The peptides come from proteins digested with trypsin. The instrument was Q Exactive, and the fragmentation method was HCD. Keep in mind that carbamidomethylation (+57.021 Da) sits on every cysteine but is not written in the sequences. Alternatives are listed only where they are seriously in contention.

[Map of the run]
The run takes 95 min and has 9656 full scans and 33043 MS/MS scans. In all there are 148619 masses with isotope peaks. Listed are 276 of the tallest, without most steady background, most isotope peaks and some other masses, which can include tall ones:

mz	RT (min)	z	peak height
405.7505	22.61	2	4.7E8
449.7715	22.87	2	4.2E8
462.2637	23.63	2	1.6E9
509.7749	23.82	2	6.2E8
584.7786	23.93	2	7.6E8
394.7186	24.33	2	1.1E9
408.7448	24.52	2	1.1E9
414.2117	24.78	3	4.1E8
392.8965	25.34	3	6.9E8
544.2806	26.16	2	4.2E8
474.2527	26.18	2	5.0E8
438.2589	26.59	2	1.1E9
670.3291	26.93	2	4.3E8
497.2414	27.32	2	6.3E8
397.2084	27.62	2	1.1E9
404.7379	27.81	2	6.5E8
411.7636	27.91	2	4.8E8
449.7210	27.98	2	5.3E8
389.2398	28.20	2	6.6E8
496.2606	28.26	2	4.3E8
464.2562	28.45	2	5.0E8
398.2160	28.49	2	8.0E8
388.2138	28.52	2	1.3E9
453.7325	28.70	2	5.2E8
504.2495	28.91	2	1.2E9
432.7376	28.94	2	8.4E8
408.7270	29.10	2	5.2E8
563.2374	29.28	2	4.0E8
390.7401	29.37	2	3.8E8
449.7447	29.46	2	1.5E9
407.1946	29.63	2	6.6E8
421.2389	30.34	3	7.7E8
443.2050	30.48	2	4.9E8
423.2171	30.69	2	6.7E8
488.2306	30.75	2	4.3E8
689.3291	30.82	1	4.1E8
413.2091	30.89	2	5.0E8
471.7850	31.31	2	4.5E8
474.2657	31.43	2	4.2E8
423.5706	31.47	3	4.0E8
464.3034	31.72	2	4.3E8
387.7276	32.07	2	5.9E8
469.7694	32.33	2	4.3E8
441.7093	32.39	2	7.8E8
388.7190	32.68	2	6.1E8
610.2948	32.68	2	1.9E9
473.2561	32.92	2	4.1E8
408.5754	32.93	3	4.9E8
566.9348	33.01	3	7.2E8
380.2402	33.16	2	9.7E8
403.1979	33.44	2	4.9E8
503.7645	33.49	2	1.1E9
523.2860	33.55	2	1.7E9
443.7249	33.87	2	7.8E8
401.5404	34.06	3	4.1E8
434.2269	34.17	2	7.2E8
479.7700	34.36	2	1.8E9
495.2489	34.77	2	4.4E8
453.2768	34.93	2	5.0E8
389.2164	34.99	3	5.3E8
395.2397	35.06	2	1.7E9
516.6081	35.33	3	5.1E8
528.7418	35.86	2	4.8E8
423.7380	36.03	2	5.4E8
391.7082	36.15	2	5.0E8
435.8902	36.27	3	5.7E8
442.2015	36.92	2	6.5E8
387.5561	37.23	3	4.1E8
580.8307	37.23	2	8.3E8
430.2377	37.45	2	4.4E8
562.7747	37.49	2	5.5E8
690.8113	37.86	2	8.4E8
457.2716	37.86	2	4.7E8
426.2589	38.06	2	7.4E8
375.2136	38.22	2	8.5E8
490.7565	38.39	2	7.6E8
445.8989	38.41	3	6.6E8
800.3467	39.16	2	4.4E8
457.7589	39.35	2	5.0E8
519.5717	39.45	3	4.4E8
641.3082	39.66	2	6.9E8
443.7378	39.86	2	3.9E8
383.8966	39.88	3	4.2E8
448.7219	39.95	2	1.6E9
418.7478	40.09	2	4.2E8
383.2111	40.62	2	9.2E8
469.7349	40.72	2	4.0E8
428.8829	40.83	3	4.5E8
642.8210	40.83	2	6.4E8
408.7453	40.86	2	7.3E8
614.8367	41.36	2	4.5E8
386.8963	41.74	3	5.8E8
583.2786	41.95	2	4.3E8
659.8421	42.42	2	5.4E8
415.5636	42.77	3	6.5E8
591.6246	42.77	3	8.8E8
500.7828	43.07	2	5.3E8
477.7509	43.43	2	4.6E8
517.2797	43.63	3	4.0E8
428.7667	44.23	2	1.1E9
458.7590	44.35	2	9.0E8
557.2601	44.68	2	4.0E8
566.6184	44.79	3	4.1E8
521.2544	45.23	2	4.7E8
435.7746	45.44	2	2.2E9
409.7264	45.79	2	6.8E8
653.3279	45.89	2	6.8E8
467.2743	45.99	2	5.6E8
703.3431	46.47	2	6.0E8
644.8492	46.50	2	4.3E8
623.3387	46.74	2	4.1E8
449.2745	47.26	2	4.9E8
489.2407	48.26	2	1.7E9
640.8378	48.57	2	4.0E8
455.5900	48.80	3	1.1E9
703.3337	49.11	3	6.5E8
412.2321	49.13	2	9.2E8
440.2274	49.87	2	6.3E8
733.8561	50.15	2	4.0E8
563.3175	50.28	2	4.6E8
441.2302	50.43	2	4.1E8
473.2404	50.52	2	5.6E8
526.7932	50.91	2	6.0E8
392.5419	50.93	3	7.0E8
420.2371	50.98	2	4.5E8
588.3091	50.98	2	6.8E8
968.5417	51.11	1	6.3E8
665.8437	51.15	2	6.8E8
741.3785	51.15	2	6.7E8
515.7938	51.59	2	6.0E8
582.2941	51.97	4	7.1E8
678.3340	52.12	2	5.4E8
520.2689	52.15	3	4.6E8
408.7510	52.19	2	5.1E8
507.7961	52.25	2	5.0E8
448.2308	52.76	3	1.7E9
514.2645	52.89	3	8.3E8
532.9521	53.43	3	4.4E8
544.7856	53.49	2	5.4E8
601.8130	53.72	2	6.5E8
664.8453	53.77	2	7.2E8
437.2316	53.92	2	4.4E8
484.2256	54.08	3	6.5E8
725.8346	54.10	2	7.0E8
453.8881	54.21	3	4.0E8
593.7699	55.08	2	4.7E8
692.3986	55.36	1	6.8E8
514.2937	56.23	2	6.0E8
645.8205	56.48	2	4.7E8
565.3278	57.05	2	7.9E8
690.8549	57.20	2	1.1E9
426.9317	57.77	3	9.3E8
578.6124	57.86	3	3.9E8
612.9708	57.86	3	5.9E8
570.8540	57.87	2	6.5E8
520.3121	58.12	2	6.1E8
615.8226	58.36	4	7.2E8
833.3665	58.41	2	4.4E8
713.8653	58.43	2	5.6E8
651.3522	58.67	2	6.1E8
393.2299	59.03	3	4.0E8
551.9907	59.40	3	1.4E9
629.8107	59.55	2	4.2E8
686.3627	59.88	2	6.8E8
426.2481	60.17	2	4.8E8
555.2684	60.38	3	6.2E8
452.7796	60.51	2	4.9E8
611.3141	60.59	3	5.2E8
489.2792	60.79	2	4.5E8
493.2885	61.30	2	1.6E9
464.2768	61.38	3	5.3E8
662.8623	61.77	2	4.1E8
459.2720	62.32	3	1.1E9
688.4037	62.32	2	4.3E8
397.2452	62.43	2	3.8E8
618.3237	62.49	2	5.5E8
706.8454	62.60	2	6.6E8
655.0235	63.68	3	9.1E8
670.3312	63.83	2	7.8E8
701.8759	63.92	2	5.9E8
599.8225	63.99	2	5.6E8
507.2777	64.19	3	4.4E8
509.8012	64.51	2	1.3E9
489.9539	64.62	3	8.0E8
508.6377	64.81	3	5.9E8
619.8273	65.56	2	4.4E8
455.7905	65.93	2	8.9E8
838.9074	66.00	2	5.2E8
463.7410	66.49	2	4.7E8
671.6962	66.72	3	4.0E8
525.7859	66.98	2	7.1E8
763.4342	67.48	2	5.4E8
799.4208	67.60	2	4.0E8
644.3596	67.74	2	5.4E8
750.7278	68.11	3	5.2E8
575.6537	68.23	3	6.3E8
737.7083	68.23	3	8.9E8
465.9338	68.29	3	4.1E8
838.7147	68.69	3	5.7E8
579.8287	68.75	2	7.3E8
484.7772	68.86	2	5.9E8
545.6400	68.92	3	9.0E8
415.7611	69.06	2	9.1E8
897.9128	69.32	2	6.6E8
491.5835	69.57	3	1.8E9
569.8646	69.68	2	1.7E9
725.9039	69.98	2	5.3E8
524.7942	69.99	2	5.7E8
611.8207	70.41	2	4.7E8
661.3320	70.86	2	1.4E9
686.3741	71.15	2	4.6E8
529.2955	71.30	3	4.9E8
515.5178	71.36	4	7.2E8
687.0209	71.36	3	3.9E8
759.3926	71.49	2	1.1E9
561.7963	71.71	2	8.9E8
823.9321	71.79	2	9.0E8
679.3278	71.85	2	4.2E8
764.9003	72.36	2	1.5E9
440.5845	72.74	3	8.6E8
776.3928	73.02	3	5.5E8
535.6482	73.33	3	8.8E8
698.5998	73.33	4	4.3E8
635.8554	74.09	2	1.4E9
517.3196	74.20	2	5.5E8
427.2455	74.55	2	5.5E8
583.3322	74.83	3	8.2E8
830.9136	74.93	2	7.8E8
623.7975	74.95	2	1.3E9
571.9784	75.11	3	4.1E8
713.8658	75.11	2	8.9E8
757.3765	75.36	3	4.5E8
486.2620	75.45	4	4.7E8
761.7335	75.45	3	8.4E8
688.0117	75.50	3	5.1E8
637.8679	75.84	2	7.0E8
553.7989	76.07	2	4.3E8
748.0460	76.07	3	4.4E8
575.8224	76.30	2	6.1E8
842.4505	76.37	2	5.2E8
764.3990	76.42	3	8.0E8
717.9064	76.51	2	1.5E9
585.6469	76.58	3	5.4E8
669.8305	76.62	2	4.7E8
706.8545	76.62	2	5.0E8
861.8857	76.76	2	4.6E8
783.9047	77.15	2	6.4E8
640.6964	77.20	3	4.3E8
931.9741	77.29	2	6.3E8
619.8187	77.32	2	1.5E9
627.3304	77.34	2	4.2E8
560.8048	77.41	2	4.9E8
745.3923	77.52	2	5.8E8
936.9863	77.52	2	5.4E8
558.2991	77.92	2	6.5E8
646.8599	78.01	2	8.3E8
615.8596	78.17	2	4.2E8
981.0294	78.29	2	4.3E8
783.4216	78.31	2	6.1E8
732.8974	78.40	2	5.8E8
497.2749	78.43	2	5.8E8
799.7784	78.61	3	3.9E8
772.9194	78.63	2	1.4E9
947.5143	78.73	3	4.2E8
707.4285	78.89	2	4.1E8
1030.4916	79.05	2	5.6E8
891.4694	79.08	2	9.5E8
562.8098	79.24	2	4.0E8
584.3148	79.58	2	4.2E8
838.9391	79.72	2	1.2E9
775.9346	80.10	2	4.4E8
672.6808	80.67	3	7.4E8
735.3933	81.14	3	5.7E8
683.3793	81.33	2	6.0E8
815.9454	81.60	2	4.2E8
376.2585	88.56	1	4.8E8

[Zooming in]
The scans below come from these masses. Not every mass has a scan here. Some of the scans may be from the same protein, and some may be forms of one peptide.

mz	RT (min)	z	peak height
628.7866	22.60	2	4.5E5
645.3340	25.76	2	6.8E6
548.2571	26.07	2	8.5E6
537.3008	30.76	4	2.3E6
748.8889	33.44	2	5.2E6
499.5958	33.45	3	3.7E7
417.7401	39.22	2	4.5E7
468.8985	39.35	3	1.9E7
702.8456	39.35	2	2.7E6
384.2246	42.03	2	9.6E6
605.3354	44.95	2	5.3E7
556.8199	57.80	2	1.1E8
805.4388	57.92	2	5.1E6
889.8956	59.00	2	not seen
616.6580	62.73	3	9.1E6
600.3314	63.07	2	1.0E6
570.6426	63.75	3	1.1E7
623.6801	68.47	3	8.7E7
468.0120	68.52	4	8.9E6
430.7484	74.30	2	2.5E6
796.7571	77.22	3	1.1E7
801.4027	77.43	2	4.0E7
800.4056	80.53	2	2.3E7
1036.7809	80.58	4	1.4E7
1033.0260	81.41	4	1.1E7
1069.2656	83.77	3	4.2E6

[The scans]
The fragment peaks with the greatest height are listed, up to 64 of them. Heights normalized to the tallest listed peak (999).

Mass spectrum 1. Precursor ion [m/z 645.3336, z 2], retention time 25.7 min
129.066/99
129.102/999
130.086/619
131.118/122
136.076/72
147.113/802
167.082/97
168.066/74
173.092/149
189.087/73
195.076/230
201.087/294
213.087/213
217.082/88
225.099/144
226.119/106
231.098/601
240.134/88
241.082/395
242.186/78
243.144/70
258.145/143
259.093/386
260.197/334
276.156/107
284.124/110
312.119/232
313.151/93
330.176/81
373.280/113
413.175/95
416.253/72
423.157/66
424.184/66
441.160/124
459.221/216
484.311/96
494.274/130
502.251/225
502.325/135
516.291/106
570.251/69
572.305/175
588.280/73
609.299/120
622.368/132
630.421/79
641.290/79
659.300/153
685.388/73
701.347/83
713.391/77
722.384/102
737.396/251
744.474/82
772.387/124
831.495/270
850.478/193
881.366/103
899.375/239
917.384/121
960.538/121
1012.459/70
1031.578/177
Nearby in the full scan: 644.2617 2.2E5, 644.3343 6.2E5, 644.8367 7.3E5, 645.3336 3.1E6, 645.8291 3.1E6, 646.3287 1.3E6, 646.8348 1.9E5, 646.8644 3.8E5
Candidate: ISTNGDAEEILK
Conf.: good
Assignments:
| m/z | ion |
|---|---|
| 147.113 | y1 |
| 260.197 | y2 |
| 373.280 | y3 |
| 502.325 | y4 |
| 659.300 | b7 |
| 917.384 | b9 |
| 129.102 | y1-H2O |
| 130.086 | y1-NH3 |
| 242.186 | y2-H2O |
| 484.311 | y4-H2O |
| 570.251 | b6-H2O |
| 641.290 | b7-H2O |
| 899.375 | b9-H2O |
| 1012.459 | b10-H2O |

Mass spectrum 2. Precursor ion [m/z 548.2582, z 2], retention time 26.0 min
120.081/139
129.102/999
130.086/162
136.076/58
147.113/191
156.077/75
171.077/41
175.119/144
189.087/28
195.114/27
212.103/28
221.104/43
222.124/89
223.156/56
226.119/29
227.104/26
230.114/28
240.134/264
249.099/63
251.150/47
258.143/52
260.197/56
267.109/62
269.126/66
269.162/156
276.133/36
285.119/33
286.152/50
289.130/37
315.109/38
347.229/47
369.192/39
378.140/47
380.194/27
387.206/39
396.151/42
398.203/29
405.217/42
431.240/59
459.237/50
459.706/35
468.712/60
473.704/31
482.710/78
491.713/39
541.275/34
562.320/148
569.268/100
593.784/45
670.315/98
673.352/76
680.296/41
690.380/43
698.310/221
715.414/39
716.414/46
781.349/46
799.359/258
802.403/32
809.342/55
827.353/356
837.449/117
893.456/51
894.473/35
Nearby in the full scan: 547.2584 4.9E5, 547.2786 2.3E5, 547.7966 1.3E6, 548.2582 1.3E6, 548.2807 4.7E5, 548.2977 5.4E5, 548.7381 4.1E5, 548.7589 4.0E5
Candidate: ERGPEEEHL
Conf.: firm
Assignments:
| m/z | ion |
|---|---|
| 269.162 | y2 |
| 398.203 | y3 |
| 286.152 | b2 |
| 569.268 | b5 |
| 698.310 | b6 |
| 827.353 | b7 |
| 482.710 | b8^2 |
| 251.150 | y2-H2O |
| 380.194 | y3-H2O |
| 269.126 | b2-NH3 |
| 212.103 | b4-NH3^2 |
| 276.133 | b5-H2O^2 |
| 680.296 | b6-H2O |
| 809.342 | b7-H2O |
| 473.704 | b8-H2O^2 |
| 541.275 | a5 |
| 670.315 | a6 |
| 799.359 | a7 |
| 378.140 | int EEH-H2O |
| 396.151 | int EEH |

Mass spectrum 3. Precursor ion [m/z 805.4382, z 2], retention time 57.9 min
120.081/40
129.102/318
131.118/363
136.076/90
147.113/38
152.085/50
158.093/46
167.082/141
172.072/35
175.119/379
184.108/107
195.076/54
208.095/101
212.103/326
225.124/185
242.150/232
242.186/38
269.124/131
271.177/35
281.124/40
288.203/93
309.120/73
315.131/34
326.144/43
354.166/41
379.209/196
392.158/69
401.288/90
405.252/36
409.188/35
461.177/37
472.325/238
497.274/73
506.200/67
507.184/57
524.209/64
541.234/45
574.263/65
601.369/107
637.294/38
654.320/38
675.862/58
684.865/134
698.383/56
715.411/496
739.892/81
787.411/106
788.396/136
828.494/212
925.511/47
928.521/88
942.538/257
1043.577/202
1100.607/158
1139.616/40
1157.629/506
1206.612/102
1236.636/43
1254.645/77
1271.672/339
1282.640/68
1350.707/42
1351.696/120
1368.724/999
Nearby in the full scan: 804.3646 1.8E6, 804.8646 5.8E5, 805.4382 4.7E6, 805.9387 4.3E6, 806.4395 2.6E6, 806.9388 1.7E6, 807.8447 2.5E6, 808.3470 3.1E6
Candidate: IQPNGGTNINEALLR
Conf.: firm
Assignments:
| m/z | ion |
|---|---|
| 175.119 | y1 |
| 288.203 | y2 |
| 401.288 | y3 |
| 472.325 | y4 |
| 601.369 | y5 |
| 715.411 | y6 |
| 828.494 | y7 |
| 942.538 | y8 |
| 1043.577 | y9 |
| 1100.607 | y10 |
| 1157.629 | y11 |
| 1271.672 | y12 |
| 1368.724 | y13 |
| 684.865 | y13^2 |
| 242.150 | b2 |
| 158.093 | y1-NH3 |
| 271.177 | y2-NH3 |
| 698.383 | y6-NH3 |
| 925.511 | y8-NH3 |
| 1139.616 | y11-H2O |
| 1254.645 | y12-NH3 |
| 1350.707 | y13-H2O |
| 1351.696 | y13-NH3 |
| 675.862 | y13-H2O^2 |
| 739.892 | y14-H2O^2 |
| 225.124 | b2-NH3 |
| 172.072 | int NG |
| 184.108 | int PN-CO |
| 212.103 | int PN |
| 269.124 | int PNG |
| 315.131 | int NEA |
| 326.144 | int PNGG |
| 541.234 | int PNGGTN |

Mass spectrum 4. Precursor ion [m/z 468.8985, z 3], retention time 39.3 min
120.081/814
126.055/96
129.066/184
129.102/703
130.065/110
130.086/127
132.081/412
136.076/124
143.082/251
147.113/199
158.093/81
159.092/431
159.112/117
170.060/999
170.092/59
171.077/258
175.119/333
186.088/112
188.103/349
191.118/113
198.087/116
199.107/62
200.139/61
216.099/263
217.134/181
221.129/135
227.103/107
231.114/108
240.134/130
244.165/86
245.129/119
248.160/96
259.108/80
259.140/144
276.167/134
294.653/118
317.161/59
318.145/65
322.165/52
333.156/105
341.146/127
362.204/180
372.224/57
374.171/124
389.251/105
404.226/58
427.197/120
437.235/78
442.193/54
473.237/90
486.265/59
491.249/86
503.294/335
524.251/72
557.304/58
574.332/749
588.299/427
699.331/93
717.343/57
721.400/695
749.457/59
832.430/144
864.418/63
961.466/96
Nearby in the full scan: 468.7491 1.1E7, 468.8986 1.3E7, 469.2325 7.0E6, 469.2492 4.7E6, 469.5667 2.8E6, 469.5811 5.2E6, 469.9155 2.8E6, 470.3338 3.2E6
Candidate: WEKPFEPENTK
Conf.: firm
Assignments:
| m/z | ion |
|---|---|
| 147.113 | y1 |
| 248.160 | y2 |
| 362.204 | y3 |
| 491.249 | y4 |
| 588.299 | y5 |
| 294.653 | y5^2 |
| 717.343 | y6 |
| 864.418 | y7 |
| 961.466 | y8 |
| 129.102 | y1-H2O |
| 130.086 | y1-NH3 |
| 473.237 | y4-H2O |
| 699.331 | y6-H2O |
| 427.197 | b3-NH3 |
| 524.251 | b4-NH3 |
| 341.146 | int PEN |
| 374.171 | int PFE |
| 442.193 | int PENT |
| 120.081 | F immonium |
| 159.092 | W immonium |

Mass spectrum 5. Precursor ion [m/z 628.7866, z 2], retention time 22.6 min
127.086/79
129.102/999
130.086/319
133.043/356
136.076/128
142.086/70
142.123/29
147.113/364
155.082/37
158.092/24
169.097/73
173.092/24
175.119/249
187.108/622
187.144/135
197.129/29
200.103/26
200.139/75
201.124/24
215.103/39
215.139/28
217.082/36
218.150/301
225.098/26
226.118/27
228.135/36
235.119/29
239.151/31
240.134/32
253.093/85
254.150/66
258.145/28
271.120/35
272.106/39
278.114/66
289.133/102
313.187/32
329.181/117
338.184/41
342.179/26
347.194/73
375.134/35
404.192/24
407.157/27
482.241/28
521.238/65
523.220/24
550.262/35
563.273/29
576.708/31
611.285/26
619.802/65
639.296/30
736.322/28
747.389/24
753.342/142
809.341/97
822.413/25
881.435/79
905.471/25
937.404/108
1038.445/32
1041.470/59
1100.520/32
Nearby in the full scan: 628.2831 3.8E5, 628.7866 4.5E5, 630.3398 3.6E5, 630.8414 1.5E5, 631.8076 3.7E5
Candidate: DVCKNYEEAK with an M+1 precursor
Conf.: firm
Assignments:
| m/z | ion |
|---|---|
| 147.113 | y1 |
| 218.150 | y2 |
| 347.194 | y3 |
| 639.296 | y5 |
| 753.342 | y6 |
| 881.435 | y7 |
| 1041.470 | y8 |
| 521.238 | y8^2 |
| 215.103 | b2 |
| 375.134 | b3 |
| 129.102 | y1-H2O |
| 130.086 | y1-NH3 |
| 200.139 | y2-H2O |
| 201.124 | y2-NH3 |
| 329.181 | y3-H2O |
| 736.322 | y6-NH3 |
| 187.108 | a2 |
| 278.114 | int NY |
| 289.133 | int CK |
| 407.157 | int NYE |
| 133.043 | C(cam) immonium |
| 136.076 | Y immonium |

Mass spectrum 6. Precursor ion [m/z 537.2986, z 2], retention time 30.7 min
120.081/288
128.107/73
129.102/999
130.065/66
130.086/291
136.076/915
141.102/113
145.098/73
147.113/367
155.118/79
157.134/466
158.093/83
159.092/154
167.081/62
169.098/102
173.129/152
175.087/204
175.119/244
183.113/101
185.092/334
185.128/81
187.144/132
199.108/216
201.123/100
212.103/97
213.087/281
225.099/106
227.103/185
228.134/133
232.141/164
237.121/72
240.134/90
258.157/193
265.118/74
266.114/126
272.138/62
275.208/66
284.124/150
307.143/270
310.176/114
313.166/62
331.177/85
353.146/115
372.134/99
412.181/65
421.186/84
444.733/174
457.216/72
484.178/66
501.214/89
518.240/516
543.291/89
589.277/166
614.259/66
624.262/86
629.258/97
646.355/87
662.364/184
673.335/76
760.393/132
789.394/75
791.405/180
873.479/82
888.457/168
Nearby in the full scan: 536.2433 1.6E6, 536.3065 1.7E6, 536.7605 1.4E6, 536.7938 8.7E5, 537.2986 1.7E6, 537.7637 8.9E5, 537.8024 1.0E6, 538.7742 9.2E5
Candidate: VTLNDRLDK
Conf.: fair
Assignments:
| m/z | ion |
|---|---|
| 147.113 | y1 |
| 646.355 | y5 |
| 760.393 | y6 |
| 873.479 | y7 |
| 201.123 | b2 |
| 129.102 | y1-H2O |
| 130.086 | y1-NH3 |
| 183.113 | b2-H2O |
| 173.129 | a2 |

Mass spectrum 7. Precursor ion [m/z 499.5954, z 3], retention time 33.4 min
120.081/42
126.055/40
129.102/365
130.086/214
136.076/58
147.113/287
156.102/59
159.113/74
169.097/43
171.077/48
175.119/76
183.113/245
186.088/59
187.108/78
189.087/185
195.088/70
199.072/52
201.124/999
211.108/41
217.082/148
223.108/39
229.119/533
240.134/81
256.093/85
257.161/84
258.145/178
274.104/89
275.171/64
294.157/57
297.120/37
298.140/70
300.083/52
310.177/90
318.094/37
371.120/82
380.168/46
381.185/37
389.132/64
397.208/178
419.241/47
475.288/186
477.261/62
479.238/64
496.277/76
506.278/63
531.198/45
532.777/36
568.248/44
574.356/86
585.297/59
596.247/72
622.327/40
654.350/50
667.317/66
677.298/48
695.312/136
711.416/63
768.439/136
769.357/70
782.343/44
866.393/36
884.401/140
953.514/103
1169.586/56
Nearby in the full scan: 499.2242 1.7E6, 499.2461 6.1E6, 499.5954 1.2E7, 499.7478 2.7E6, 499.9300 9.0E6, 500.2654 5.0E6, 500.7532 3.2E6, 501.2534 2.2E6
Candidate: VEVSEGQGHVSLQK
Conf.: firm
Assignments:
| m/z | ion |
|---|---|
| 147.113 | y1 |
| 275.171 | y2 |
| 475.288 | y4 |
| 574.356 | y5 |
| 711.416 | y6 |
| 768.439 | y7 |
| 953.514 | y9 |
| 477.261 | y9^2 |
| 1169.586 | y11 |
| 585.297 | y11^2 |
| 229.119 | b2 |
| 129.102 | y1-H2O |
| 130.086 | y1-NH3 |
| 257.161 | y2-H2O |
| 258.145 | y2-NH3 |
| 532.777 | y10-H2O^2 |
| 211.108 | b2-H2O |
| 310.177 | b3-H2O |
| 397.208 | b4-H2O |
| 667.317 | b13-NH3^2 |
| 201.124 | a2 |
| 159.113 | int VS-CO |
| 169.097 | int VS-H2O |
| 186.088 | int GQ |
| 187.108 | int VS |
| 189.087 | int SE-CO |
| 195.088 | int GH |
| 199.072 | int SE-H2O |
| 217.082 | int SE |
| 256.093 | int SEG-H2O |
| 274.104 | int SEG |
| 294.157 | int GHV |
| 380.168 | int GQGH |
| 381.185 | int GHVS |

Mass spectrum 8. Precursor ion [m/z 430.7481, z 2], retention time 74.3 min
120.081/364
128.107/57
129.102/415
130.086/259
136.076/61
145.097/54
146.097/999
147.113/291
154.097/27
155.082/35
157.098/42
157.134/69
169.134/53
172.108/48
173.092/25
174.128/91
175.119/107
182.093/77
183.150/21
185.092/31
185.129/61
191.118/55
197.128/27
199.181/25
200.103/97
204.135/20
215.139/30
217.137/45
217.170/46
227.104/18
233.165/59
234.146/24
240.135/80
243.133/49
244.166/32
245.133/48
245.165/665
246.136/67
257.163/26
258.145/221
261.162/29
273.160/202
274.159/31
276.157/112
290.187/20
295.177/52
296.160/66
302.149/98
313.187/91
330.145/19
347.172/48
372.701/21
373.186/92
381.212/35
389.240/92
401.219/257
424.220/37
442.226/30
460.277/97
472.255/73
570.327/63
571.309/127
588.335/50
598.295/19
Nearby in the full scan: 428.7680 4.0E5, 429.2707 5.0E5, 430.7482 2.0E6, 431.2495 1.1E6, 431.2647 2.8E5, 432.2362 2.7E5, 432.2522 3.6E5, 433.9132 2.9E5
Candidate: [Delta:H(2)C(2)]-VFQALEK
Conf.: good
Assignments:
| m/z | ion |
|---|---|
| 147.113 | y1 |
| 276.157 | y2 |
| 389.240 | y3 |
| 460.277 | y4 |
| 588.335 | y5 |
| 273.160 | b2 |
| 401.219 | b3 |
| 472.255 | b4 |
| 129.102 | y1-H2O |
| 130.086 | y1-NH3 |
| 258.145 | y2-H2O |
| 570.327 | y5-H2O |
| 571.309 | y5-NH3 |
| 245.165 | a2 |
| 157.134 | int AL-CO |
| 172.108 | int QA-CO |
| 185.129 | int AL |
| 200.103 | int QA |
| 215.139 | int LE-CO |
| 243.133 | int LE |
| 313.187 | int QAL |
| 347.172 | int FQA |
| 120.081 | F immonium |

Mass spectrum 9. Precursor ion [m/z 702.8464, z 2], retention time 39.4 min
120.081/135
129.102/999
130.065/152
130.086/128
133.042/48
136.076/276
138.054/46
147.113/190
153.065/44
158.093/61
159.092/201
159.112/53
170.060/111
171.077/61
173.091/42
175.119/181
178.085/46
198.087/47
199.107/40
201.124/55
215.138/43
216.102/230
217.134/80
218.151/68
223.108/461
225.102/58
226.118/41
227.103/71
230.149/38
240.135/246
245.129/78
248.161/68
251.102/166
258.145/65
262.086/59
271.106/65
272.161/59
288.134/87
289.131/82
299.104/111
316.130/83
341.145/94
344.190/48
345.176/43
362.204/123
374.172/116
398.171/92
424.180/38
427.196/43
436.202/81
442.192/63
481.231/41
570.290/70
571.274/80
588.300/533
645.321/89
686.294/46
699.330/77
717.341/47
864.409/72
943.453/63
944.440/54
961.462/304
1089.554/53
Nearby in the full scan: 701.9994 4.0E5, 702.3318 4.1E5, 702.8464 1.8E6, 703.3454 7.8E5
The same neutral mass as scan 4, in a different charge state and at about the same time. Shared peaks include scan 4's y1, y2, y3, y5, y6, y7 and y8.
Candidate: WEKPFEPENTK
Conf.: firm
Assignments:
| m/z | ion |
|---|---|
| 147.113 | y1 |
| 248.161 | y2 |
| 362.204 | y3 |
| 588.300 | y5 |
| 717.341 | y6 |
| 864.409 | y7 |
| 961.462 | y8 |
| 481.231 | y8^2 |
| 1089.554 | y9 |
| 316.130 | b2 |
| 129.102 | y1-H2O |
| 130.086 | y1-NH3 |
| 230.149 | y2-H2O |
| 344.190 | y3-H2O |
| 345.176 | y3-NH3 |
| 570.290 | y5-H2O |
| 571.274 | y5-NH3 |
| 699.330 | y6-H2O |
| 943.453 | y8-H2O |
| 944.440 | y8-NH3 |
| 427.196 | b3-NH3 |
| 288.134 | a2 |
| 341.145 | int PEN |
| 374.172 | int PFE |
| 442.192 | int PENT |
| 120.081 | F immonium |
| 159.092 | W immonium |

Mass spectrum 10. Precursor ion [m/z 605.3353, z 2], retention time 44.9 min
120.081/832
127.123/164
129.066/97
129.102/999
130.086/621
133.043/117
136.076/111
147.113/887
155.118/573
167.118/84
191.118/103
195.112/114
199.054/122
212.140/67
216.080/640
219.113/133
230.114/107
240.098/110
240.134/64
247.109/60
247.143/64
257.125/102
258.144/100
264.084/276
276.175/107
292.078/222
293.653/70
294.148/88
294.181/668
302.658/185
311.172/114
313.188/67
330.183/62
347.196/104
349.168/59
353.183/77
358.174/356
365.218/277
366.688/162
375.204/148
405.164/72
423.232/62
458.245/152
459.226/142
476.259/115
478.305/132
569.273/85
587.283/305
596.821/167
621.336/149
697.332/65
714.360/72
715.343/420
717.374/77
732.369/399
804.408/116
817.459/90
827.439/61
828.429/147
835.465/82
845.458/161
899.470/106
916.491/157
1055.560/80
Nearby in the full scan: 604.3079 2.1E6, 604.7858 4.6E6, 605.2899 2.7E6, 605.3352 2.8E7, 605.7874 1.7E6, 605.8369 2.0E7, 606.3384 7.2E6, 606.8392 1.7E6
Candidate: [Delta:H(2)C(2)]-KGYTQQLAFK
Conf.: good
Assignments:
| m/z | ion |
|---|---|
| 147.113 | y1 |
| 294.181 | y2 |
| 365.218 | y3 |
| 478.305 | y4 |
| 835.465 | y7 |
| 1055.560 | y9 |
| 155.118 | b1 |
| 212.140 | b2 |
| 375.204 | b3 |
| 476.259 | b4 |
| 302.658 | b5^2 |
| 732.369 | b6 |
| 366.688 | b6^2 |
| 845.458 | b7 |
| 423.232 | b7^2 |
| 916.491 | b8 |
| 129.102 | y1-H2O |
| 130.086 | y1-NH3 |
| 817.459 | y7-H2O |
| 195.112 | b2-NH3 |
| 358.174 | b3-NH3 |
| 458.245 | b4-H2O |
| 459.226 | b4-NH3 |
| 587.283 | b5-NH3 |
| 293.653 | b5-H2O^2 |
| 294.148 | b5-NH3^2 |
| 714.360 | b6-H2O |
| 715.343 | b6-NH3 |
| 827.439 | b7-H2O |
| 828.429 | b7-NH3 |
| 899.470 | b8-NH3 |
| 127.123 | a1 |
| 596.821 | precursor-NH3^2 |
| 191.118 | int AF-CO |
| 219.113 | int AF |
| 230.114 | int TQ |
| 257.125 | int QQ |
| 313.188 | int QLA |
| 120.081 | F immonium |
| 136.076 | Y immonium |

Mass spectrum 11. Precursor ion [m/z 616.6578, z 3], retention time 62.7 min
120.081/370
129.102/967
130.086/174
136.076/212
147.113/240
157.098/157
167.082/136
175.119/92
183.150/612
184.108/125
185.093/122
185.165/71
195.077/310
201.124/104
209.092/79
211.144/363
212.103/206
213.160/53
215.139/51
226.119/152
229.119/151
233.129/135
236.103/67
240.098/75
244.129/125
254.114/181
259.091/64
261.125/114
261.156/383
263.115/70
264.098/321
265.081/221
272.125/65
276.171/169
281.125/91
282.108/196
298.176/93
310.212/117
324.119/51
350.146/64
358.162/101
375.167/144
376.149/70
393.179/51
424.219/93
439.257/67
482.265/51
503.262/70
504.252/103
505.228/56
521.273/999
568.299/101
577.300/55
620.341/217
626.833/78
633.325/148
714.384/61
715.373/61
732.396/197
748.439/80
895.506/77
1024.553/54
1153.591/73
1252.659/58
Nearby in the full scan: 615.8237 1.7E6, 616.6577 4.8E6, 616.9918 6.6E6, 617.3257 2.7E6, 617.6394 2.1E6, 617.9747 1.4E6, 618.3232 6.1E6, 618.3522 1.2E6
Candidate: NPSSPIVEEFKVPYNK
Conf.: firm
Assignments:
| m/z | ion |
|---|---|
| 147.113 | y1 |
| 261.156 | y2 |
| 424.219 | y3 |
| 521.273 | y4 |
| 620.341 | y5 |
| 748.439 | y6 |
| 895.506 | y7 |
| 1024.553 | y8 |
| 1153.591 | y9 |
| 577.300 | y9^2 |
| 1252.659 | y10 |
| 626.833 | y10^2 |
| 212.103 | b2 |
| 129.102 | y1-H2O |
| 130.086 | y1-NH3 |
| 244.129 | y2-NH3 |
| 503.262 | y4-H2O |
| 568.299 | y9-H2O^2 |
| 195.077 | b2-NH3 |
| 281.125 | b3-H2O |
| 282.108 | b3-NH3 |
| 184.108 | a2 |
| 157.098 | int PS-CO |
| 167.082 | int PS-H2O |
| 183.150 | int PI-CO |
| 185.093 | int PS |
| 185.165 | int IV-CO |
| 201.124 | int VE-CO |
| 211.144 | int PI |
| 213.160 | int IV |
| 229.119 | int VE |
| 233.129 | int PY-CO |
| 254.114 | int PSS-H2O |
| 259.091 | int EE |
| 261.125 | int PY |
| 272.125 | int PSS |
| 276.171 | int FK |
| 298.176 | int SPI |
| 310.212 | int PIV |
| 358.162 | int VEE |
| 375.167 | int PYN |
| 439.257 | int PIVE |
| 482.265 | int PSSPI |
| 505.228 | int VEEF |
| 120.081 | F immonium |
| 136.076 | Y immonium |

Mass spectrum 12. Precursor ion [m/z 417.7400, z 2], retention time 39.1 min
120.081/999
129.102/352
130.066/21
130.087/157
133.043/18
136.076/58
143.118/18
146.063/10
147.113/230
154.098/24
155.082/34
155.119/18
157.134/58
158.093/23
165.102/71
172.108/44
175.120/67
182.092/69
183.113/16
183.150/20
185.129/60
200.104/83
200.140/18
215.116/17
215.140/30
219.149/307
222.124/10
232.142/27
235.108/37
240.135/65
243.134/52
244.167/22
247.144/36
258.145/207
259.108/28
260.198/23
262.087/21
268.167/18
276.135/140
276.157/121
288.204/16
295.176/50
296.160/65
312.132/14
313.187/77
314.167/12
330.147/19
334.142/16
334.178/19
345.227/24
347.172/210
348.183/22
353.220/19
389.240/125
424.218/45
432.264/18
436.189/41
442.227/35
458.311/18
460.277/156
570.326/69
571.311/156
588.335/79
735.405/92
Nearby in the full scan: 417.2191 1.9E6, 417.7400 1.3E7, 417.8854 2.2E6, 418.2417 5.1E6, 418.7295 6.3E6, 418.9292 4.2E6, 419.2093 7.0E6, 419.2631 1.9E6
Relative to scan 8, this peptide measures about 26.02 Da lighter. The peaks in common include that scan's y1, y2, y3, y4 and y5. Shifted by that mass: that scan's b2 to 247.144.
Candidate: VFQALEK
Conf.: firm
Assignments:
| m/z | ion |
|---|---|
| 147.113 | y1 |
| 276.157 | y2 |
| 389.240 | y3 |
| 460.277 | y4 |
| 588.335 | y5 |
| 735.405 | y6 |
| 247.144 | b2 |
| 129.102 | y1-H2O |
| 130.087 | y1-NH3 |
| 258.145 | y2-H2O |
| 570.326 | y5-H2O |
| 571.311 | y5-NH3 |
| 219.149 | a2 |
| 157.134 | int AL-CO |
| 172.108 | int QA-CO |
| 185.129 | int AL |
| 200.104 | int QA |
| 215.140 | int LE-CO |
| 243.134 | int LE |
| 276.135 | int FQ |
| 313.187 | int QAL |
| 347.172 | int FQA |
| 442.227 | int QALE |
| 120.081 | F immonium |

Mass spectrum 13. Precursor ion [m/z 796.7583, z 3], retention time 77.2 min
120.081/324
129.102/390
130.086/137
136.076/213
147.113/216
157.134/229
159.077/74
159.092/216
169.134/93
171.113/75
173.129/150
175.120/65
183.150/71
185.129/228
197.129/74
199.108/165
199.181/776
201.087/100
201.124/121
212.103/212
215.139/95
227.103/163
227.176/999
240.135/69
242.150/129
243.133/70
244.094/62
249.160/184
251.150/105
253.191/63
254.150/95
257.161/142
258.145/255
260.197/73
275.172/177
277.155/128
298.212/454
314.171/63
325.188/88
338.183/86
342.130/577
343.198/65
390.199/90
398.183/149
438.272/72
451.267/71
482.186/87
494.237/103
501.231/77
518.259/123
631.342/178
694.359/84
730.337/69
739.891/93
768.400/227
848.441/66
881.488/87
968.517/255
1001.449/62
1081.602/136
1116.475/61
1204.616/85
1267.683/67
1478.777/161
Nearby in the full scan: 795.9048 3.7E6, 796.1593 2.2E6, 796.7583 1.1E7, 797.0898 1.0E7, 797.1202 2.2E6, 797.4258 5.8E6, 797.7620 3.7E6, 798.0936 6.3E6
Candidate: LLALGTPEDPNWLSLHLQDQK
Conf.: firm
Assignments:
| m/z | ion |
|---|---|
| 147.113 | y1 |
| 275.172 | y2 |
| 390.199 | y3 |
| 518.259 | y4 |
| 631.342 | y5 |
| 768.400 | y6 |
| 881.488 | y7 |
| 968.517 | y8 |
| 1081.602 | y9 |
| 1267.683 | y10 |
| 1478.777 | y12 |
| 739.891 | y12^2 |
| 227.176 | b2 |
| 298.212 | b3 |
| 129.102 | y1-H2O |
| 130.086 | y1-NH3 |
| 257.161 | y2-H2O |
| 258.145 | y2-NH3 |
| 501.231 | y4-NH3 |
| 199.181 | a2 |
| 157.134 | int LA-CO |
| 159.077 | int GT |
| 171.113 | int LG |
| 173.129 | int LS-CO |
| 185.129 | int LA |
| 199.108 | int TP |
| 201.124 | int LS |
| 212.103 | int PN |
| 227.103 | int PE |
| 242.150 | int LQ |
| 244.094 | int QD |
| 251.150 | int LH |
| 338.183 | int SLH |
| 342.130 | int PED |
| 343.198 | int ALGT |
| 398.183 | int PNW |
| 451.267 | int LSLH |
| 494.237 | int HLQD |
| 159.092 | W immonium |

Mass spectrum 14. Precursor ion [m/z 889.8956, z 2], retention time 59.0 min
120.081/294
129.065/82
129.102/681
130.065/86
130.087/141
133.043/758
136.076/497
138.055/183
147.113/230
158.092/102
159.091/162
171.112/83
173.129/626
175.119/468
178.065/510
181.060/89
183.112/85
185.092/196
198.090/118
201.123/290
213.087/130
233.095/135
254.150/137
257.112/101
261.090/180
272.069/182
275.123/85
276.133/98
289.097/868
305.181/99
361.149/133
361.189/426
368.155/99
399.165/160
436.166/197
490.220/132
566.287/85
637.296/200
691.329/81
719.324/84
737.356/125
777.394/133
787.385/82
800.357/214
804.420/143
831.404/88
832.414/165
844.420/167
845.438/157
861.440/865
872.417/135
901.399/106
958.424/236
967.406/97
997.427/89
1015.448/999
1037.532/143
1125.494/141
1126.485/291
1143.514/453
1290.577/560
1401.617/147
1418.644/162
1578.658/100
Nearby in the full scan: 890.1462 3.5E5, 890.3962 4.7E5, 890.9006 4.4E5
Candidate: SICQFQGGTYFEGER
Conf.: firm
Assignments:
| m/z | ion |
|---|---|
| 175.119 | y1 |
| 361.189 | y3 |
| 490.220 | y4 |
| 637.296 | y5 |
| 800.357 | y6 |
| 901.399 | y7 |
| 958.424 | y8 |
| 1015.448 | y9 |
| 1143.514 | y10 |
| 1290.577 | y11 |
| 1418.644 | y12 |
| 1578.658 | y13 |
| 201.123 | b2 |
| 361.149 | b3 |
| 158.092 | y1-NH3 |
| 997.427 | y9-H2O |
| 1125.494 | y10-H2O |
| 1126.485 | y10-NH3 |
| 1401.617 | y12-NH3 |
| 183.112 | b2-H2O |
| 173.129 | a2 |
| 276.133 | int QF |
| 289.097 | int CQ |
| 436.166 | int CQF |
| 120.081 | F immonium |
| 133.043 | C(cam) immonium |
| 136.076 | Y immonium |

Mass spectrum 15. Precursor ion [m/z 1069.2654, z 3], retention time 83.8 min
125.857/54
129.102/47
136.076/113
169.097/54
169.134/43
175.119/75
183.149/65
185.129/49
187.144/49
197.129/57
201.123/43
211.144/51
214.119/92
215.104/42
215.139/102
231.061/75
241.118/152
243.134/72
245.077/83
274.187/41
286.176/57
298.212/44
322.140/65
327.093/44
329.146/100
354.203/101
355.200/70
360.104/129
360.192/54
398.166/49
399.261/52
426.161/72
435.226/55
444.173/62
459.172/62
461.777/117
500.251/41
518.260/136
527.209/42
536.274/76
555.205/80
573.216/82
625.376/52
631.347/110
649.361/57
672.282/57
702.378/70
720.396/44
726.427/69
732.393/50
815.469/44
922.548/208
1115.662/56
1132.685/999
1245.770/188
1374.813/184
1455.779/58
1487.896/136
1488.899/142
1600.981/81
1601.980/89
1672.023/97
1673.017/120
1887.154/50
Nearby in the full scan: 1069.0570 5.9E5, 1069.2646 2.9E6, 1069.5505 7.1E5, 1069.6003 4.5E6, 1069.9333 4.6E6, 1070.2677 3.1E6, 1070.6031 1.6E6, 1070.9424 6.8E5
Candidate: GGVDDEVTLSAYITIALLEIPLPVTHTIVR
Conf.: firm
Assignments:
| m/z | ion |
|---|---|
| 175.119 | y1 |
| 274.187 | y2 |
| 625.376 | y5 |
| 726.427 | y6 |
| 922.548 | y8 |
| 461.777 | y8^2 |
| 1132.685 | y10 |
| 1245.770 | y11 |
| 1374.813 | y12 |
| 1487.896 | y13 |
| 1600.981 | y14 |
| 1672.023 | y15 |
| 214.119 | b3 |
| 329.146 | b4 |
| 444.173 | b5 |
| 573.216 | b6 |
| 672.282 | b7 |
| 355.200 | y6-NH3^2 |
| 1115.662 | y10-NH3 |
| 426.161 | b5-H2O |
| 555.205 | b6-H2O |
| 169.134 | int PV-CO |
| 183.149 | int IP-CO |
| 185.129 | int IA |
| 187.144 | int TL-CO |
| 197.129 | int PV |
| 201.123 | int VT |
| 211.144 | int IP |
| 215.104 | int VD |
| 215.139 | int TL |
| 231.061 | int DD |
| 243.134 | int LE |
| 245.077 | int DE |
| 286.176 | int TIA |
| 298.212 | int IAL |
| 322.140 | int SAY |
| 360.104 | int DDE |
| 399.261 | int ITIA |
| 435.226 | int LSAY |
| 459.172 | int VDDE |
| 136.076 | Y immonium |
| 1488.899 | y13 13C |
| 1601.980 | y14 13C |
| 1673.017 | y15 13C |

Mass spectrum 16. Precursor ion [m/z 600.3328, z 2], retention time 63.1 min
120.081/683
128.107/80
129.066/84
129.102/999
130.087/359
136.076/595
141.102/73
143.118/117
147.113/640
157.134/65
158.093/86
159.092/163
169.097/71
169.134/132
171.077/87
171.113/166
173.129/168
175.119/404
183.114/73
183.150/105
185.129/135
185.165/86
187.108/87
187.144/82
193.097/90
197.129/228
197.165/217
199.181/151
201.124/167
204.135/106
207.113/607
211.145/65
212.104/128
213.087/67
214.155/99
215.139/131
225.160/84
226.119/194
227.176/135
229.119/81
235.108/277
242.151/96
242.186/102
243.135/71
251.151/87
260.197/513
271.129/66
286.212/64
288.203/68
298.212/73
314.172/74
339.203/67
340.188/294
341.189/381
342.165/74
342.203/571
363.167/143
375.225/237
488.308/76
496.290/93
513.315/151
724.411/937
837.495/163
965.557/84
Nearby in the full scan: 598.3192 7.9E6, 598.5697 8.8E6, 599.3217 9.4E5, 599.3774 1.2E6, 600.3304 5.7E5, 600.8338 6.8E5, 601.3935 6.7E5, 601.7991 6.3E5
Candidate: SFQLPNPQIR
Conf.: firm
Assignments:
| m/z | ion |
|---|---|
| 175.119 | y1 |
| 288.203 | y2 |
| 513.315 | y4 |
| 724.411 | y6 |
| 837.495 | y7 |
| 965.557 | y8 |
| 235.108 | b2 |
| 363.167 | b3 |
| 158.093 | y1-NH3 |
| 496.290 | y4-NH3 |
| 207.113 | a2 |
| 339.203 | int QLP |
| 120.081 | F immonium |

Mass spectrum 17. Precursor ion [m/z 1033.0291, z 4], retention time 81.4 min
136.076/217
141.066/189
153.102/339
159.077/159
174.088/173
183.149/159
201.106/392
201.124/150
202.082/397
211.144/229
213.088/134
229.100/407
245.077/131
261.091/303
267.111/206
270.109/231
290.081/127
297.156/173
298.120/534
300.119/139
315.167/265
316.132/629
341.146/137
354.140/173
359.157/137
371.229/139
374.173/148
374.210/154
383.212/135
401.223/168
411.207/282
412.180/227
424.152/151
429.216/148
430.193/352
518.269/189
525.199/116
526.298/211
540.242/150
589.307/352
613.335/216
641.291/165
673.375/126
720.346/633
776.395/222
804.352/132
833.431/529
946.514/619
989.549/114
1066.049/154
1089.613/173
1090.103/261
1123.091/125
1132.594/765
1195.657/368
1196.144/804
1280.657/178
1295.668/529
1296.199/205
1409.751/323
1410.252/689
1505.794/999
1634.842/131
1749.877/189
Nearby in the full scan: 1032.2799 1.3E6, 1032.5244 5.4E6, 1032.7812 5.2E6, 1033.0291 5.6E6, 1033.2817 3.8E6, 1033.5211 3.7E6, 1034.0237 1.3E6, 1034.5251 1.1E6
Candidate: GTEAAGATYMEIIPMSLPDSITLDRPFLFVIYSHEIK with an M+3 precursor
Conf.: good
Assignments:
| m/z | ion |
|---|---|
| 526.298 | y4 |
| 613.335 | y5 |
| 776.395 | y6 |
| 989.549 | y16^2 |
| 1089.613 | y18^2 |
| 1195.657 | y20^2 |
| 1409.751 | y24^2 |
| 159.077 | b2 |
| 359.157 | b4 |
| 430.193 | b5 |
| 371.229 | y3-H2O |
| 141.066 | b2-H2O |
| 270.109 | b3-H2O |
| 341.146 | b4-H2O |
| 412.180 | b5-H2O |
| 540.242 | b7-H2O |
| 641.291 | b8-H2O |
| 804.352 | b9-H2O |
| 300.119 | int PDS |
| 316.132 | int PMS |
| 354.140 | int SHE |
| 374.173 | int MEI |
| 429.216 | int IPMS |
| 525.199 | int TYME |
| 136.076 | Y immonium |
| 1410.252 | y24^2 13C |

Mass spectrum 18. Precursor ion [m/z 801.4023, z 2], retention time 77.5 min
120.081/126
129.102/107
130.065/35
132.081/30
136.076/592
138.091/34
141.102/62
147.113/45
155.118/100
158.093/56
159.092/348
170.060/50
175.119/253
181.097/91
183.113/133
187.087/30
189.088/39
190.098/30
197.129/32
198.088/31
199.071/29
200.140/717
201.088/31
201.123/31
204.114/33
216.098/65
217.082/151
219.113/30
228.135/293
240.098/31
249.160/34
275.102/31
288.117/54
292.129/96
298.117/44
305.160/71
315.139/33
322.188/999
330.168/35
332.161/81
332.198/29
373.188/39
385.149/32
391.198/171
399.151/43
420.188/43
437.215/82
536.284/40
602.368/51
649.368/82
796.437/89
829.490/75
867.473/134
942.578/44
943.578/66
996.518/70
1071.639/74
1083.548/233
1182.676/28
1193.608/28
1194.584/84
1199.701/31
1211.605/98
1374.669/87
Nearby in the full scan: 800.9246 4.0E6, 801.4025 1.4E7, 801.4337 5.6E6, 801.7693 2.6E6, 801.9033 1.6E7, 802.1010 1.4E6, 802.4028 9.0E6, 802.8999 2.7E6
Candidate: NLYQSEAFLVDFR
Conf.: firm
Assignments:
| m/z | ion |
|---|---|
| 175.119 | y1 |
| 322.188 | y2 |
| 437.215 | y3 |
| 536.284 | y4 |
| 649.368 | y5 |
| 796.437 | y6 |
| 867.473 | y7 |
| 996.518 | y8 |
| 1083.548 | y9 |
| 1211.605 | y10 |
| 1374.669 | y11 |
| 228.135 | b2 |
| 391.198 | b3 |
| 158.093 | y1-NH3 |
| 305.160 | y2-NH3 |
| 420.188 | y3-NH3 |
| 1194.584 | y10-NH3 |
| 373.188 | b3-H2O |
| 200.140 | a2 |
| 189.088 | int SE-CO |
| 198.088 | int QS-H2O |
| 199.071 | int SE-H2O |
| 201.088 | int EA |
| 216.098 | int QS |
| 217.082 | int SE |
| 219.113 | int AF |
| 288.117 | int SEA |
| 292.129 | int YQ |
| 332.198 | int AFL |
| 120.081 | F immonium |
| 136.076 | Y immonium |

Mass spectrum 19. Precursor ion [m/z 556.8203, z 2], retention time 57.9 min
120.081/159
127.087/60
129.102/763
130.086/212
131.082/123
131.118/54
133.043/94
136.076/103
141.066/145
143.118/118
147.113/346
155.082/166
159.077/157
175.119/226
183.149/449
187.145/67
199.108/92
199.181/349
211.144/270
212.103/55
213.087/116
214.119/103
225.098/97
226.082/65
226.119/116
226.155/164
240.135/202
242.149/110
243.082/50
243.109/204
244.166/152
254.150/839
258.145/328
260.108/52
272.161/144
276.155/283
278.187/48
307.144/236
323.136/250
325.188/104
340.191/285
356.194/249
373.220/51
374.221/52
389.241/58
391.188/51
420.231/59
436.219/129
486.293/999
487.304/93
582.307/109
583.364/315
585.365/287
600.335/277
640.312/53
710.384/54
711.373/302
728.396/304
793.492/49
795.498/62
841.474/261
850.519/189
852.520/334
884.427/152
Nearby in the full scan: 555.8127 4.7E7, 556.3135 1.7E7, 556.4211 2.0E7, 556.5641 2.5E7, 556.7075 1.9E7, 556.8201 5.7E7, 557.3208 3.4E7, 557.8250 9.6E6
Candidate: GTLIQNPLEK
Conf.: firm
Assignments:
| m/z | ion |
|---|---|
| 147.113 | y1 |
| 276.155 | y2 |
| 389.241 | y3 |
| 486.293 | y4 |
| 600.335 | y5 |
| 728.396 | y6 |
| 841.474 | y7 |
| 159.077 | b2 |
| 272.161 | b3 |
| 129.102 | y1-H2O |
| 130.086 | y1-NH3 |
| 258.145 | y2-H2O |
| 710.384 | y6-H2O |
| 711.373 | y6-NH3 |
| 141.066 | b2-H2O |
| 254.150 | b3-H2O |
| 131.082 | a2 |
| 244.166 | a3 |
| 183.149 | int PL-CO |
| 211.144 | int PL |
| 212.103 | int NP |
| 242.149 | int IQ |
| 243.109 | int QN |
| 325.188 | int NPL |
| 356.194 | int IQN |

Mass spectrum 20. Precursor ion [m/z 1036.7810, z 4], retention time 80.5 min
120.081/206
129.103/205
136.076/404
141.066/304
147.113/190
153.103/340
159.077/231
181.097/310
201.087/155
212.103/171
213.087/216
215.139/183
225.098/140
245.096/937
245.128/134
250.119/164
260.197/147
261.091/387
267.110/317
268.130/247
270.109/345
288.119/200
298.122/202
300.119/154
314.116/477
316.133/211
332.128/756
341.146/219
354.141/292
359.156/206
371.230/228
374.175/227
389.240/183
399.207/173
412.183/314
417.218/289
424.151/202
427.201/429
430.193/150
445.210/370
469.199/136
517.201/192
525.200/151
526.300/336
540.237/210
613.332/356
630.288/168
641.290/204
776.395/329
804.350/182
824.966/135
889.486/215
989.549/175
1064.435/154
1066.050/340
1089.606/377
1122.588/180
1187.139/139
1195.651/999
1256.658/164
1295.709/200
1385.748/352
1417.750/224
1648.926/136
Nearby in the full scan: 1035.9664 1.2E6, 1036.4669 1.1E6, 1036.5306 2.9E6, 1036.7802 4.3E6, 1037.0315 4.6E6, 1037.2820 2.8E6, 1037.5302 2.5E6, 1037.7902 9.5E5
Candidate: GTEAAGATYMEIIPM[Oxidation]SLPDSITLDRPFLFVIYSHEIK with an M+2 precursor
Conf.: good
Assignments:
| m/z | ion |
|---|---|
| 147.113 | y1 |
| 260.197 | y2 |
| 389.240 | y3 |
| 526.300 | y4 |
| 613.332 | y5 |
| 776.395 | y6 |
| 889.486 | y7 |
| 1648.926 | y13 |
| 824.966 | y13^2 |
| 989.549 | y16^2 |
| 1089.606 | y18^2 |
| 1195.651 | y20^2 |
| 1295.709 | y22^2 |
| 1417.750 | y24^2 |
| 159.077 | b2 |
| 288.119 | b3 |
| 359.156 | b4 |
| 430.193 | b5 |
| 129.103 | y1-H2O |
| 371.230 | y3-H2O |
| 1187.139 | y20-NH3^2 |
| 1385.748 | y24-CH4SO^2 |
| 141.066 | b2-H2O |
| 270.109 | b3-H2O |
| 341.146 | b4-H2O |
| 412.183 | b5-H2O |
| 540.237 | b7-H2O |
| 641.290 | b8-H2O |
| 804.350 | b9-H2O |
| 1064.435 | b11-H2O |
| 201.087 | int EA |
| 213.087 | int PD |
| 215.139 | int IT |
| 225.098 | int SH |
| 245.096 | int PM[Oxidation] |
| 245.128 | int PF |
| 261.091 | int ME |
| 267.110 | int HE |
| 300.119 | int PDS |
| 314.116 | int PM[Oxidation]S-H2O |
| 332.128 | int PM[Oxidation]S |
| 354.141 | int SHE |
| 374.175 | int MEI |
| 445.210 | int IPM[Oxidation]S |
| 525.200 | int TYME |
| 120.081 | F immonium |
| 136.076 | Y immonium |

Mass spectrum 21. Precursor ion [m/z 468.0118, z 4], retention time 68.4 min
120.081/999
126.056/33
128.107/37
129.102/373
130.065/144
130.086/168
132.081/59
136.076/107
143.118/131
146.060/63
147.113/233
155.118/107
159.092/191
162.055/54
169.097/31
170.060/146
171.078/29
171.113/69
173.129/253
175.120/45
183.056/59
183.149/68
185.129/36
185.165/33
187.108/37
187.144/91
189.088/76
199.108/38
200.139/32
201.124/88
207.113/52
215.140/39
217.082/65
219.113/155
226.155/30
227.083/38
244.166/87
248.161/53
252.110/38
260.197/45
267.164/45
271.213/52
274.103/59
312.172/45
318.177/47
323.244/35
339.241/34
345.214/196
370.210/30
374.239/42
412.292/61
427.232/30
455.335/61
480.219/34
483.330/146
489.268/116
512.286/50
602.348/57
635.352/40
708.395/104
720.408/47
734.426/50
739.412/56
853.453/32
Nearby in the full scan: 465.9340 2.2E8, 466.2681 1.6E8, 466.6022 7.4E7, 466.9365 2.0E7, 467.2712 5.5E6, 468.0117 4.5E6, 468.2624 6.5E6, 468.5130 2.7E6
Candidate: KVLAAFSEGLNHLDNLK
Conf.: firm
Assignments:
| m/z | ion |
|---|---|
| 147.113 | y1 |
| 260.197 | y2 |
| 374.239 | y3 |
| 489.268 | y4 |
| 602.348 | y5 |
| 739.412 | y6 |
| 370.210 | y6^2 |
| 853.453 | y7 |
| 427.232 | y7^2 |
| 512.286 | y9^2 |
| 412.292 | b4 |
| 483.330 | b5 |
| 129.102 | y1-H2O |
| 130.086 | y1-NH3 |
| 323.244 | b3-H2O |
| 455.335 | a5 |
| 274.103 | int SEG |
| 480.219 | int NHLD |
| 120.081 | F immonium |

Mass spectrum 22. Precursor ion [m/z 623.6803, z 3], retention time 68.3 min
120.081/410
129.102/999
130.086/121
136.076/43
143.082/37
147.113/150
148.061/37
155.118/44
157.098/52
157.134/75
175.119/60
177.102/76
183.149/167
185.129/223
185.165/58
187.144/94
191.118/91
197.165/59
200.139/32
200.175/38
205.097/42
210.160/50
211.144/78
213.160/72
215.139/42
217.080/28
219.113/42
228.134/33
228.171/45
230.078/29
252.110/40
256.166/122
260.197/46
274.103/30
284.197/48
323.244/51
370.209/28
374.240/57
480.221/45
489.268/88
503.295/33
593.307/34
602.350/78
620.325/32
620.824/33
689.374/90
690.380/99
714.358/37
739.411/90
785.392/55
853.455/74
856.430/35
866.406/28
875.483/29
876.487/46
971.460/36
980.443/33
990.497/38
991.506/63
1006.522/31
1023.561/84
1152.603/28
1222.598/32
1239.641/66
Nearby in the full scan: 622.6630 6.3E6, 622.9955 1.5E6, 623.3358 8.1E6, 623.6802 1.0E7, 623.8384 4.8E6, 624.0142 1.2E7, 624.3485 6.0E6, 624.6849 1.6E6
The same neutral mass as scan 21, at another charge and at about the same time. The peaks in common include scan 21's y1, y2, y3, y4, y5, y6, y6^2 and y7.
Candidate: KVLAAFSEGLNHLDNLK
Conf.: firm
Assignments:
| m/z | ion |
|---|---|
| 147.113 | y1 |
| 260.197 | y2 |
| 374.240 | y3 |
| 489.268 | y4 |
| 602.350 | y5 |
| 739.411 | y6 |
| 370.209 | y6^2 |
| 853.455 | y7 |
| 1023.561 | y9 |
| 1152.603 | y10 |
| 1239.641 | y11 |
| 620.325 | y11^2 |
| 228.171 | b2 |
| 129.102 | y1-H2O |
| 130.086 | y1-NH3 |
| 1222.598 | y11-NH3 |
| 210.160 | b2-H2O |
| 211.144 | b2-NH3 |
| 323.244 | b3-H2O |
| 200.175 | a2 |
| 256.166 | int LAA |
| 274.103 | int SEG |
| 284.197 | int VLA |
| 480.221 | int NHLD |
| 120.081 | F immonium |
| 620.824 | y11^2 13C |
Likely co-fragmented peptide: GFADAAFASFSR [z=2] - y1 175.119, b2 205.097, y6 714.358, y7 785.392, y8 856.430, y9 971.460

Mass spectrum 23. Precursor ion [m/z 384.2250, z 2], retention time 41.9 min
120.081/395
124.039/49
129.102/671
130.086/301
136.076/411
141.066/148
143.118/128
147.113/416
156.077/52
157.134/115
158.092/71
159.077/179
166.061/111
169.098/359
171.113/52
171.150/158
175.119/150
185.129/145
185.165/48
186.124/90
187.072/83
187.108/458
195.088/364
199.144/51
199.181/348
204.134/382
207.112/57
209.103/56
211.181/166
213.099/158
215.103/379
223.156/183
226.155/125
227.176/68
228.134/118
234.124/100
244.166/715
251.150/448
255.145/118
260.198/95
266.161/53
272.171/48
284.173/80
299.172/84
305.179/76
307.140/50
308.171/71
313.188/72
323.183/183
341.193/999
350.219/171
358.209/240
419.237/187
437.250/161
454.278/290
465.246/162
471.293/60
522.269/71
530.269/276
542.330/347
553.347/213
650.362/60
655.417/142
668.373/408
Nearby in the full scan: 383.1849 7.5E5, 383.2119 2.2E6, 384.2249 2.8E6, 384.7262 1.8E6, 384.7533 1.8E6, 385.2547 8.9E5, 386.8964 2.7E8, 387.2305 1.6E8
Candidate: QPAAPGVK
Conf.: fair
Assignments:
| m/z | ion |
|---|---|
| 147.113 | y1 |
| 471.293 | y5 |
| 542.330 | y6 |
| 465.246 | b5 |
| 522.269 | b6 |
| 129.102 | y1-H2O |
| 130.086 | y1-NH3 |
| 437.250 | a5 |

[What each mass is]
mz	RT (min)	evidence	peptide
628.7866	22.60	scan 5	DVCKNYEEAK with an M+1 precursor
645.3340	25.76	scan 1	ISTNGDAEEILK
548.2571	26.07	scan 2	ERGPEEEHL
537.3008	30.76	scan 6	VTLNDRLDK (uncertain)
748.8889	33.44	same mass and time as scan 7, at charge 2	VEVSEGQGHVSLQK
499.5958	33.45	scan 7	VEVSEGQGHVSLQK
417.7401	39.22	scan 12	VFQALEK
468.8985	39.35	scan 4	WEKPFEPENTK
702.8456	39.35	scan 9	WEKPFEPENTK
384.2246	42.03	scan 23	QPAAPGVK (uncertain)
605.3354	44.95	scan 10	[Delta:H(2)C(2)]-KGYTQQLAFK
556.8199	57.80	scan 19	GTLIQNPLEK
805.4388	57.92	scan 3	IQPNGGTNINEALLR
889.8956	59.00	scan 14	SICQFQGGTYFEGER
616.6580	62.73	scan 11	NPSSPIVEEFKVPYNK
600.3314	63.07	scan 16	SFQLPNPQIR
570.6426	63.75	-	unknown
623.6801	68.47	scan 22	KVLAAFSEGLNHLDNLK
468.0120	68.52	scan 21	KVLAAFSEGLNHLDNLK
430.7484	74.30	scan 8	[Delta:H(2)C(2)]-VFQALEK
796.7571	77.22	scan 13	LLALGTPEDPNWLSLHLQDQK
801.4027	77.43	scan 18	NLYQSEAFLVDFR
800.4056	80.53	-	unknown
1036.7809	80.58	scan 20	GTEAAGATYMEIIPM[Oxidation]SLPDSITLDRPFLFVIYSHEIK with an M+2 precursor
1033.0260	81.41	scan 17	GTEAAGATYMEIIPMSLPDSITLDRPFLFVIYSHEIK with an M+3 precursor
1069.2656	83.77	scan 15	GGVDDEVTLSAYITIALLEIPLPVTHTIVR